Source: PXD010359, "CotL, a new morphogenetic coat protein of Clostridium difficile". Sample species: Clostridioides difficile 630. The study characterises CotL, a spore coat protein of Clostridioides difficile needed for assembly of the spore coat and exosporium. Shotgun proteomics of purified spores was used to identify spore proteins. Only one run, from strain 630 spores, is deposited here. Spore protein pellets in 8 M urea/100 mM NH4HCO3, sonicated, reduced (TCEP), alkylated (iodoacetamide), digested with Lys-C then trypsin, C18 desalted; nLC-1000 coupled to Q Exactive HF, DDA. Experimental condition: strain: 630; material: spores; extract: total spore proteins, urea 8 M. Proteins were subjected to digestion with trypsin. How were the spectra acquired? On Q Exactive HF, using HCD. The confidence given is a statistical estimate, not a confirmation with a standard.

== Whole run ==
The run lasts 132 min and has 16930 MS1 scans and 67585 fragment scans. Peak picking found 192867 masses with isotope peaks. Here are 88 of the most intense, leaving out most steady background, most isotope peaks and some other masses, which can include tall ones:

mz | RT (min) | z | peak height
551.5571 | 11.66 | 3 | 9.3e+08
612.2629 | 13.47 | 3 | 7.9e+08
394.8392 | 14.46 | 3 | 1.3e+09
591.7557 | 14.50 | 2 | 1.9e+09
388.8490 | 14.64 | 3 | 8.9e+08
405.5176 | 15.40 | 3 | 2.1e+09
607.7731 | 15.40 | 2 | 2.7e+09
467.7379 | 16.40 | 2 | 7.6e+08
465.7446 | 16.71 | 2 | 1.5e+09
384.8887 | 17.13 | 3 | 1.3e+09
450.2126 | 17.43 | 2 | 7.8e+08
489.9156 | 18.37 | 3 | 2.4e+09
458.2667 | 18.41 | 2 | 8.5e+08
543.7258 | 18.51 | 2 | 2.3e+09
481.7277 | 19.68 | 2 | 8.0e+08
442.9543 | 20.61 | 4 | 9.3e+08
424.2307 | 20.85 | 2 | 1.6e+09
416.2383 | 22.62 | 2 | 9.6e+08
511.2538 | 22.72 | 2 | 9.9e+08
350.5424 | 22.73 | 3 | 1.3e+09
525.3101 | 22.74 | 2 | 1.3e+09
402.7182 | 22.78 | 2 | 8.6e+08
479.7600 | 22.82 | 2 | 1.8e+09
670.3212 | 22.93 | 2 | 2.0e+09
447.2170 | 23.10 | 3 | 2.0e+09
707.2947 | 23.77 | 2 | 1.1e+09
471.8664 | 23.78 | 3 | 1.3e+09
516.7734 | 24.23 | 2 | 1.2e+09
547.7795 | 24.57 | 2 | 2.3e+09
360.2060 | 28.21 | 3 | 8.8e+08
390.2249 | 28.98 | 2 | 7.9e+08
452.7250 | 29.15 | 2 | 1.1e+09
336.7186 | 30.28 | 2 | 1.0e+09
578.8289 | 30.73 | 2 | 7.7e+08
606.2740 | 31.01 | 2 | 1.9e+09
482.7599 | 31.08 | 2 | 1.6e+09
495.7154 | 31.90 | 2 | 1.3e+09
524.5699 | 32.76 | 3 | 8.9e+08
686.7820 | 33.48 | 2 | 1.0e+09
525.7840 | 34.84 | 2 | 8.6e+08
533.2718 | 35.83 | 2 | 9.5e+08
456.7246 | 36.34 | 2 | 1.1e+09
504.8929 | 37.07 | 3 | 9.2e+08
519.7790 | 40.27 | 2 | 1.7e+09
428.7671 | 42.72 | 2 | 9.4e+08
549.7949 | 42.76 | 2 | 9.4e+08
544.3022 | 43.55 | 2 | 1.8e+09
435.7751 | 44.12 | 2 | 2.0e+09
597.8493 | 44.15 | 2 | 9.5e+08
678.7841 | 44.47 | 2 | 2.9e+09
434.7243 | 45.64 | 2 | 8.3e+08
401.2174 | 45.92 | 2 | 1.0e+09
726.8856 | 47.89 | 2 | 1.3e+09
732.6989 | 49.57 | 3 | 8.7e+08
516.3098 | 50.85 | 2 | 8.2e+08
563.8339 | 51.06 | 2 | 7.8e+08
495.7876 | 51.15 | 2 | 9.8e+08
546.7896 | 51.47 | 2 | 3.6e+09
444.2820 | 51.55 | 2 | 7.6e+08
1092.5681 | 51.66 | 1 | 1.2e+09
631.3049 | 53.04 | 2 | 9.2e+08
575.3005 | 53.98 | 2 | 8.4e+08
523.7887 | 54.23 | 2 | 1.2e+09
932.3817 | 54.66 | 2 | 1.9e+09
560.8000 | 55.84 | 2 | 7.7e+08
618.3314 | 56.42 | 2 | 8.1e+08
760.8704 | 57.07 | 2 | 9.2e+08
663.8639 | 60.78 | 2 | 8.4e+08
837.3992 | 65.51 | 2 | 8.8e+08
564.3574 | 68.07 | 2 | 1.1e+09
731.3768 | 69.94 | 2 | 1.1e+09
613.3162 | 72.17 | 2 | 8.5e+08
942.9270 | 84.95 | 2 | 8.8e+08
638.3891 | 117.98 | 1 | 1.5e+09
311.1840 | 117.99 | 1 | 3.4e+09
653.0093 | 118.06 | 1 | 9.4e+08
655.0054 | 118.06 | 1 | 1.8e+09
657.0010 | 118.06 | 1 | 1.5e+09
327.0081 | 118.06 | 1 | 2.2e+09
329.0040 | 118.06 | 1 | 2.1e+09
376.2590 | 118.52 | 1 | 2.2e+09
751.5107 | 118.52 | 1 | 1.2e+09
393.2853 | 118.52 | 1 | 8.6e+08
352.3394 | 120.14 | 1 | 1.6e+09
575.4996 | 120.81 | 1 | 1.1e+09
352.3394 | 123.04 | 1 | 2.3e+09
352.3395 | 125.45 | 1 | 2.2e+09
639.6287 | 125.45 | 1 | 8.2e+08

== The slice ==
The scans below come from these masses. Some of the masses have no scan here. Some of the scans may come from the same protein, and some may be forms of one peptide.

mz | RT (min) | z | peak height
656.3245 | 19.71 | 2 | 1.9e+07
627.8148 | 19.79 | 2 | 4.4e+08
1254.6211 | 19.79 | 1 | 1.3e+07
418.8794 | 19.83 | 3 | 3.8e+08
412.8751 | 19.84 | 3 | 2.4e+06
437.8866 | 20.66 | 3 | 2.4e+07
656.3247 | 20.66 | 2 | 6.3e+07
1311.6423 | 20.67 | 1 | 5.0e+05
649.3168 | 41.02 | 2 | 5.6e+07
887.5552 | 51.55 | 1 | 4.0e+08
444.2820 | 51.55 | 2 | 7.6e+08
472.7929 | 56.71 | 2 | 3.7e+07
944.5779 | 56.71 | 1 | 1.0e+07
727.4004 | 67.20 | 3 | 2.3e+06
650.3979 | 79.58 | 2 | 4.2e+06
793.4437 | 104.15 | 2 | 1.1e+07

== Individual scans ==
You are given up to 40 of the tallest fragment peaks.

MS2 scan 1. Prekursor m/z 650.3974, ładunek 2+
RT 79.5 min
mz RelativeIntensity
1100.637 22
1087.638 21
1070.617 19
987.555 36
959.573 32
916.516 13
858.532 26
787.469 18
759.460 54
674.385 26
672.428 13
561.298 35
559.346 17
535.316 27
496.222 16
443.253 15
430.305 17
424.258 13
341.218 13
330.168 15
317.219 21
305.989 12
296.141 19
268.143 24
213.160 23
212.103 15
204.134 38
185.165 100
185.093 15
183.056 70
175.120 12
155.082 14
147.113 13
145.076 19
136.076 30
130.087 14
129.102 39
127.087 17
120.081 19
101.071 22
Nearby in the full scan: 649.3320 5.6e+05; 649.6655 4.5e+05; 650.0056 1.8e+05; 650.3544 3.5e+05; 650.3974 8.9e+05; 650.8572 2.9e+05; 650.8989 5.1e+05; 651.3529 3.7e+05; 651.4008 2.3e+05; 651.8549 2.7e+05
Interpreted peaks:
147.113: y1
204.134: y2
317.219: y3
430.305: y4
559.346: y5
672.428: y6
759.460: y7
858.532: y8
959.573: y9
1087.638: y10
213.160: b2
341.218: b3
129.102: y1-H2O
130.087: y1-NH3
1070.617: y10-NH3
535.316: y10-H2O^2
424.258: b4-H2O
185.165: a2
330.168: internal SLE
443.253: internal SLEL
101.071: imm. Q
Matches:
  VIQTVSLELLGK: 0.99
Source protein: Electron transfer flavoprotein subunit alpha (etfA3, Q18AQ5)

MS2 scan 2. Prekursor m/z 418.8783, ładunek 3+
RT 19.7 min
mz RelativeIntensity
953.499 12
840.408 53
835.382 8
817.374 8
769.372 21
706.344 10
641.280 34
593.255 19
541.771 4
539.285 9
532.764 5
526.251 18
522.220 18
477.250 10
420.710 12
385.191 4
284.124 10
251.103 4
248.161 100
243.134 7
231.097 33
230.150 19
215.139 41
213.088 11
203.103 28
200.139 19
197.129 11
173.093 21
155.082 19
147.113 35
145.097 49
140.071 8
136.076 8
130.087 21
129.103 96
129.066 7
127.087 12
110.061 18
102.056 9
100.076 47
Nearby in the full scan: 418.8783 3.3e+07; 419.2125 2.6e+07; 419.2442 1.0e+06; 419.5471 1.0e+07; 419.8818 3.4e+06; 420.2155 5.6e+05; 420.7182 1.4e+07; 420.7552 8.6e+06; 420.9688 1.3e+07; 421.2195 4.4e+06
Interpreted peaks:
147.113: y1
248.161: y2
526.251: y4
641.280: y5
769.372: y6
385.191: y6^2
840.408: y7
420.710: y7^2
953.499: y8
477.250: y8^2
541.771: y9^2
173.093: b2
129.103: y1-H2O
130.087: y1-NH3
230.150: y2-H2O
532.764: y9-H2O^2
155.082: b2-H2O
284.124: b3-H2O
145.097: a2
200.139: internal AK
203.103: internal TE-CO
213.088: internal TE-H2O
215.139: internal EI-CO
231.097: internal TE
243.134: internal EI
522.220: internal KDYD
102.056: imm. E
136.076: imm. Y
Matches:
  ATEIAKDYDTK: 0.99
Source protein: Electron transfer flavoprotein subunit alpha (etfA3, Q18AQ5)

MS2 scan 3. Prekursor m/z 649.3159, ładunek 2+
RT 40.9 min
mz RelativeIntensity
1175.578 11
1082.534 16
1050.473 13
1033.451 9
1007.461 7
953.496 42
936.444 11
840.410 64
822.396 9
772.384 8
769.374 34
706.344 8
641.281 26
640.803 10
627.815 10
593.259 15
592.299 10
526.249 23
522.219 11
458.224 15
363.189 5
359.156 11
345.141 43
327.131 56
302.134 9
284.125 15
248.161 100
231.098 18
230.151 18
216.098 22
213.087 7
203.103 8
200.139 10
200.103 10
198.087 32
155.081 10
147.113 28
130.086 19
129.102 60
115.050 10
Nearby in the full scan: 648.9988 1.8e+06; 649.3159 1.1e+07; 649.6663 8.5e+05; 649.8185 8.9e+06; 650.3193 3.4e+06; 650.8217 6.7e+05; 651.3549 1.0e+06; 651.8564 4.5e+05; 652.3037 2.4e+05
Compared with scan 2, the neutral mass is about 43.00 Da heavier. Shared peaks include scan 2's y1, y2, y4, y5, y6, y7 and y8. Shifted by that mass: that scan's b2 to 216.098.
Interpreted peaks:
147.113: y1
248.161: y2
363.189: y3
526.249: y4
641.281: y5
769.374: y6
840.410: y7
953.496: y8
1082.534: y9
592.299: y10^2
115.050: b1
216.098: b2
345.141: b3
458.224: b4
772.384: b7
1050.473: b9
129.102: y1-H2O
130.086: y1-NH3
230.151: y2-H2O
822.396: y7-H2O
198.087: b2-H2O
327.131: b3-H2O
1033.451: b9-NH3
640.803: p-NH3^2
200.139: internal AK
203.103: internal TE-CO
213.087: internal TE-H2O
231.098: internal TE
522.219: internal KDYD
Matches:
  [Carbamyl]-ATEIAKDYDTK: 0.90
Source protein: Electron transfer flavoprotein subunit alpha (etfA3, Q18AQ5)

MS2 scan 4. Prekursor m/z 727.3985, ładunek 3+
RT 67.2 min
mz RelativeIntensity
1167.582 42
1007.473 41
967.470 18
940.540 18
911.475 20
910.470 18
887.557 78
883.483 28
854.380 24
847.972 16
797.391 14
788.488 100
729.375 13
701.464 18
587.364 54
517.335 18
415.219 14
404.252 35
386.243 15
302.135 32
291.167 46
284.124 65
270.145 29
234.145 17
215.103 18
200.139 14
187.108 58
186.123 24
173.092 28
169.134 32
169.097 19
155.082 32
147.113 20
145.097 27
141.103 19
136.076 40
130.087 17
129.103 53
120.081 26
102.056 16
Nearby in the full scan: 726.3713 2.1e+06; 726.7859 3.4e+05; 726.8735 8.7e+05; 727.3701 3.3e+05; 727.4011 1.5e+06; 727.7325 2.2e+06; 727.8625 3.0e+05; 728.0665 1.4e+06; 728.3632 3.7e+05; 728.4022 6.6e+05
Compared with scan 2, this peptide measures about 925.56 Da heavier. Shared peaks include scan 2's b2 and y1. Moved by the same mass, divided by the ion's charge: that scan's y6^2 to 847.972 (y15^2 here), y7^2 to 883.483 (y16^2 here).
Interpreted peaks:
147.113: y1
234.145: y2
291.167: y3
404.252: y4
517.335: y5
788.488: y8
887.557: y9
587.364: y11^2
847.972: y15^2
883.483: y16^2
173.092: b2
302.135: b3
415.219: b4
729.375: b7
1007.473: b9
129.103: y1-H2O
130.087: y1-NH3
386.243: y4-H2O
155.082: b2-H2O
284.124: b3-H2O
145.097: a2
169.097: internal VS-H2O
187.108: internal VS
200.139: internal AK
102.056: imm. E
136.076: imm. Y
Matches:
  ATEIAKDYDTK[Carbamidomethyl]VSALLLGSK: 0.75
Source protein: Electron transfer flavoprotein subunit alpha (etfA3, Q18AQ5), if the peptide is right

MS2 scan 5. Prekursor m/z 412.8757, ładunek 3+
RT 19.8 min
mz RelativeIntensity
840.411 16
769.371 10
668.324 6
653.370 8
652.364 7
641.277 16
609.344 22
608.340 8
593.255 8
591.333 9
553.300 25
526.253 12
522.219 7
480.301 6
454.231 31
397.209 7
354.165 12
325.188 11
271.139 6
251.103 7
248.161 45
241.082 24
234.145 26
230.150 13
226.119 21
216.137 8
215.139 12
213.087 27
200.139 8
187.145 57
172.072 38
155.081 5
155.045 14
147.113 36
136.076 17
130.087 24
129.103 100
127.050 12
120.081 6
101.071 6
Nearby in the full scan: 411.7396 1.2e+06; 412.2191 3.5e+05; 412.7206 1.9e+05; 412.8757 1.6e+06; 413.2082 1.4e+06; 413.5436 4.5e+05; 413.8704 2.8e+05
Against scan 2, the neutral mass is about 18.01 Da lighter. Recurring here: that scan's y1, y2, y4, y5, y6 and y7. Moved by the same mass: scan 2's b2 to 155.081.
Interpreted peaks:
147.113: y1
248.161: y2
526.253: y4
641.277: y5
769.371: y6
840.411: y7
155.081: b2
397.209: b4
129.103: y1-H2O
130.087: y1-NH3
230.150: y2-H2O
522.219: internal KDYD
136.076: imm. Y
Matches:
  AT[Dehydrated]EIAKDYDTK: 0.50
  ATE[Dehydrated]IAKDYDTK: 0.35
Positional isomers that this scan does not fully resolve.
Source protein: Electron transfer flavoprotein subunit alpha (etfA3, Q18AQ5)

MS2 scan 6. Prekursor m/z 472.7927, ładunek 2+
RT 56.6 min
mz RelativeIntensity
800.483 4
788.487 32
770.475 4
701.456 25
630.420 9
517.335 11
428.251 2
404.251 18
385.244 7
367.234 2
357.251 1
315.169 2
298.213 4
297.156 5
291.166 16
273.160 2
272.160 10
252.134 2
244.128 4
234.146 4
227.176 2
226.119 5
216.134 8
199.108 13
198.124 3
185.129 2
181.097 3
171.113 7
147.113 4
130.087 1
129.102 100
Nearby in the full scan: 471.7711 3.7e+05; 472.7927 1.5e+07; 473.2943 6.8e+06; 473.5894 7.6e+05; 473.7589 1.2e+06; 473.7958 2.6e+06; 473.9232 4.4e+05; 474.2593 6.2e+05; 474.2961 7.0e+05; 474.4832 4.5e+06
Interpreted peaks:
147.113: y1
234.146: y2
291.166: y3
404.251: y4
517.335: y5
630.420: y6
701.456: y7
788.487: y8
244.128: b2
315.169: b3
428.251: b4
130.087: y1-NH3
273.160: y3-H2O
770.475: y8-H2O
226.119: b2-H2O
297.156: b3-H2O
129.102: a1
216.134: a2
171.113: internal LG
185.129: internal AL
227.176: internal LL
272.160: internal SAL
298.213: internal ALL
385.244: internal SALL
Matches:
  [Carbamidomethyl]-VSALLLGSK: 0.85
Source protein: Electron transfer flavoprotein subunit alpha (etfA3, Q18AQ5)

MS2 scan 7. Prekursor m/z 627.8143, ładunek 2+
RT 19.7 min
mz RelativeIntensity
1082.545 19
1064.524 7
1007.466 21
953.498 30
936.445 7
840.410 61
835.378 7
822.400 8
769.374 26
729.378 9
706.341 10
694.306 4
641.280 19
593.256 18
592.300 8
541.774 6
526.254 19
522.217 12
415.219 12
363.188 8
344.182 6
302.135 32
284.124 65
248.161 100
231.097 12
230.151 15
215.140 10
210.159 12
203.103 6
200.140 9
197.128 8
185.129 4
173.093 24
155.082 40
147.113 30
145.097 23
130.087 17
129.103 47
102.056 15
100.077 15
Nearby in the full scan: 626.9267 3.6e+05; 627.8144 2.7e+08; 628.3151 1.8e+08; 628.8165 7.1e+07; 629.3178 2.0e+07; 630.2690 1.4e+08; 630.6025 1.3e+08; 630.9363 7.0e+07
The same neutral mass as scan 2, at another charge and at about the same time. Recurring here: that scan's y1, y2, y4, y5, y6, y7, y8 and y9^2.
Interpreted peaks:
147.113: y1
248.161: y2
363.188: y3
526.254: y4
641.280: y5
769.374: y6
840.410: y7
953.498: y8
1082.545: y9
541.774: y9^2
592.300: y10^2
173.093: b2
302.135: b3
415.219: b4
729.378: b7
1007.466: b9
129.103: y1-H2O
130.087: y1-NH3
230.151: y2-H2O
822.400: y7-H2O
1064.524: y9-H2O
155.082: b2-H2O
284.124: b3-H2O
145.097: a2
185.129: internal IA
200.140: internal AK
203.103: internal TE-CO
231.097: internal TE
344.182: internal TEI
522.217: internal KDYD
102.056: imm. E
Matches:
  ATEIAKDYDTK: 0.99
Source protein: Electron transfer flavoprotein subunit alpha (etfA3, Q18AQ5)

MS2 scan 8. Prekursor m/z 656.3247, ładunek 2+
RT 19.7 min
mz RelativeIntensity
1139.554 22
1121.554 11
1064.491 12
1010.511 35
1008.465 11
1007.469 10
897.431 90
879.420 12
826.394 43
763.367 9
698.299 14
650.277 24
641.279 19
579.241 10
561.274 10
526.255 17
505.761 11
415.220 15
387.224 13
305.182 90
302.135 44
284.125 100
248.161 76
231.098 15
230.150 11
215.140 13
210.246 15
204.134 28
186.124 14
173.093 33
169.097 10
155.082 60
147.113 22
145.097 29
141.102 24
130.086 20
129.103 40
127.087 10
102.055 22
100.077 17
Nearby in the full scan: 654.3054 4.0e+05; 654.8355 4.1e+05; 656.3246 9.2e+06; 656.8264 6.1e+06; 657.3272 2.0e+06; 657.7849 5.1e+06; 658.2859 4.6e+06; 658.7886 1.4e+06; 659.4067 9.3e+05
Compared with scan 7, the neutral mass is about 57.02 Da heavier. Recurring here: that scan's b2, b3, b4, y1, y2, y4 and y5. Moved by the same mass: that scan's b9 to 1064.491, y6 to 826.394, y7 to 897.431, y8 to 1010.511, y9 to 1139.554.
Interpreted peaks:
147.113: y1
248.161: y2
526.255: y4
641.279: y5
826.394: y6
897.431: y7
1010.511: y8
505.761: y8^2
1139.554: y9
173.093: b2
302.135: b3
415.220: b4
1064.491: b9
129.103: y1-H2O
130.086: y1-NH3
230.150: y2-H2O
879.420: y7-H2O
1121.554: y9-H2O
561.274: y9-H2O^2
155.082: b2-H2O
284.125: b3-H2O
145.097: a2
387.224: a4
231.098: internal TE
579.241: internal K[Carbamidomethyl]DYD
102.055: imm. E
Matches:
  ATEIAK[Carbamidomethyl]DYDTK: 0.65
  ATEIAKD[Carbamidomethyl]YDTK: 0.10
Positional isomers that this scan does not fully resolve.
Source protein: Electron transfer flavoprotein subunit alpha (etfA3, Q18AQ5), if the peptide is right

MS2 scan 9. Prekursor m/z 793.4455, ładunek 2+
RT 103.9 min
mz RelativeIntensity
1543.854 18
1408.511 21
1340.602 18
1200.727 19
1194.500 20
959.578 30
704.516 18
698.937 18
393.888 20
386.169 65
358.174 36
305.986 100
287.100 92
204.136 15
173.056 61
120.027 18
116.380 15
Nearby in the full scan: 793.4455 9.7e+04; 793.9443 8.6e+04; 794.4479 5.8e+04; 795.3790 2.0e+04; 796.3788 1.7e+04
Interpreted peaks:
204.136: y2
959.578: y9
1200.727: y11
173.056: b1
287.100: b2
386.169: b3
358.174: a3
Matches:
  [Carbamyl]-ENVIQTVSLELLGK: 0.40
Source protein: Electron transfer flavoprotein subunit alpha (etfA3, Q18AQ5), if the peptide is right

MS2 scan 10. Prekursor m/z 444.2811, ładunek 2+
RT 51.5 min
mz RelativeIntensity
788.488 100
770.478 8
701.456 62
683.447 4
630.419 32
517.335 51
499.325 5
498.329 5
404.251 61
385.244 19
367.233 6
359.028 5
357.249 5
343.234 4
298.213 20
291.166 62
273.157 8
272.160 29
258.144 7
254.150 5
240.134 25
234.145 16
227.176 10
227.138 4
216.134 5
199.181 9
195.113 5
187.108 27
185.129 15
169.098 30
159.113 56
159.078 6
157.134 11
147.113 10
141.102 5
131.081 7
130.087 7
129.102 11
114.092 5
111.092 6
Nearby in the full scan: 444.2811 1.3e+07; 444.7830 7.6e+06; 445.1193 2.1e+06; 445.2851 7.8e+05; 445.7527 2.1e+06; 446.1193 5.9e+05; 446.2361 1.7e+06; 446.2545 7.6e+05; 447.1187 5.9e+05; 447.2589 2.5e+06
Compared with scan 6, the neutral mass is about 57.02 Da lighter. Shared peaks include scan 6's y1, y2, y3, y4, y5, y6, y7 and y8. Shifted by that mass: scan 6's b2 to 187.108, b3 to 258.144.
Interpreted peaks:
147.113: y1
234.145: y2
291.166: y3
404.251: y4
517.335: y5
630.419: y6
701.456: y7
788.488: y8
187.108: b2
258.144: b3
129.102: y1-H2O
130.087: y1-NH3
216.134: y2-H2O
273.157: y3-H2O
499.325: y5-H2O
683.447: y7-H2O
770.478: y8-H2O
169.098: b2-H2O
240.134: b3-H2O
159.113: a2
131.081: internal SA-CO
157.134: internal AL-CO
159.078: internal SA
185.129: internal AL
199.181: internal LL-CO
227.176: internal LL
254.150: internal SAL-H2O
272.160: internal SAL
298.213: internal ALL
385.244: internal SALL
Matches:
  VSALLLGSK: 0.99
Source protein: Electron transfer flavoprotein subunit alpha (etfA3, Q18AQ5)

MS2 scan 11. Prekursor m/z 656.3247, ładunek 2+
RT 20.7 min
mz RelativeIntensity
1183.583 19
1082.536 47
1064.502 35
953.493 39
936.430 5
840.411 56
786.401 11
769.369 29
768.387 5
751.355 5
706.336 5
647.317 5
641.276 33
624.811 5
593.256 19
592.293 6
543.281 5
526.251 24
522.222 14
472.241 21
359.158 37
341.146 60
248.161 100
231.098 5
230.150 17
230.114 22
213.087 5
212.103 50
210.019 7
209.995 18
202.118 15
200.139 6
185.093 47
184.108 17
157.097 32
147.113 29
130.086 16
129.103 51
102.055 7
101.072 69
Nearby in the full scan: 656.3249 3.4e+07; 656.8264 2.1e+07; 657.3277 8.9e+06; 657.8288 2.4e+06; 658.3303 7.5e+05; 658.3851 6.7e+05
Compared with scan 7, the neutral mass is about 57.02 Da heavier. Recurring here: that scan's y2, y4, y5, y6, y7, y8, y9 and y10^2. Moved by the same mass: that scan's b2 to 230.114, b3 to 359.158, b4 to 472.241, b7 to 786.401, b9 to 1064.502.
Interpreted peaks:
147.113: y1
248.161: y2
526.251: y4
641.276: y5
769.369: y6
840.411: y7
953.493: y8
1082.536: y9
1183.583: y10
592.293: y10^2
230.114: b2
359.158: b3
472.241: b4
543.281: b5
786.401: b7
1064.502: b9
129.103: y1-H2O
130.086: y1-NH3
230.150: y2-H2O
751.355: y6-H2O
212.103: b2-H2O
341.146: b3-H2O
768.387: b7-H2O
101.072: a1
202.118: a2
647.317: p-H2O^2
200.139: internal AK
213.087: internal TE-H2O
231.098: internal TE
522.222: internal KDYD
102.055: imm. E
Matches:
  [Carbamidomethyl]-ATEIAKDYDTK: 0.90
Source protein: Electron transfer flavoprotein subunit alpha (etfA3, Q18AQ5)

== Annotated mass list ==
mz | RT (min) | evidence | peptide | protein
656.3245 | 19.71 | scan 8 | ATEIAK[Carbamidomethyl]DYDTK (uncertain) | etfA3, if the peptide is right
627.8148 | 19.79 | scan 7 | ATEIAKDYDTK | etfA3
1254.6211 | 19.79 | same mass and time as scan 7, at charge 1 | ATEIAKDYDTK | etfA3
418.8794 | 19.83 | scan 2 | ATEIAKDYDTK | etfA3
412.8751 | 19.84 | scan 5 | AT[Dehydrated]EIAKDYDTK (site uncertain) | etfA3
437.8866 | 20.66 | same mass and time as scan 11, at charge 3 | [Carbamidomethyl]-ATEIAKDYDTK | etfA3
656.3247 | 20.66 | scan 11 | [Carbamidomethyl]-ATEIAKDYDTK | etfA3
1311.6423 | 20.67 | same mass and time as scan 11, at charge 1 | [Carbamidomethyl]-ATEIAKDYDTK | etfA3
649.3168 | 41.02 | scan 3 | [Carbamyl]-ATEIAKDYDTK | etfA3
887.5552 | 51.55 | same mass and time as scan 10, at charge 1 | VSALLLGSK | etfA3
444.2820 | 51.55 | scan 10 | VSALLLGSK | etfA3
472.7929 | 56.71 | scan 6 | [Carbamidomethyl]-VSALLLGSK | etfA3
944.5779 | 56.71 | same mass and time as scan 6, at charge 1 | [Carbamidomethyl]-VSALLLGSK | etfA3
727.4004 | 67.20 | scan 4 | ATEIAKDYDTK[Carbamidomethyl]VSALLLGSK (uncertain) | etfA3, if the peptide is right
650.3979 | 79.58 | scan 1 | VIQTVSLELLGK | etfA3
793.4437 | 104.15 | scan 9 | [Carbamyl]-ENVIQTVSLELLGK (only a guess) | etfA3, if the peptide is right

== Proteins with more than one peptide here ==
- Scans 1, 2, 3, 5, 6, 7, 10 and 11: 3 peptides of Electron transfer flavoprotein subunit alpha (etfA3, Q18AQ5). These scans cover residues 14-45 of its 336 residues. Scans 4, 8 and 9 may belong here too.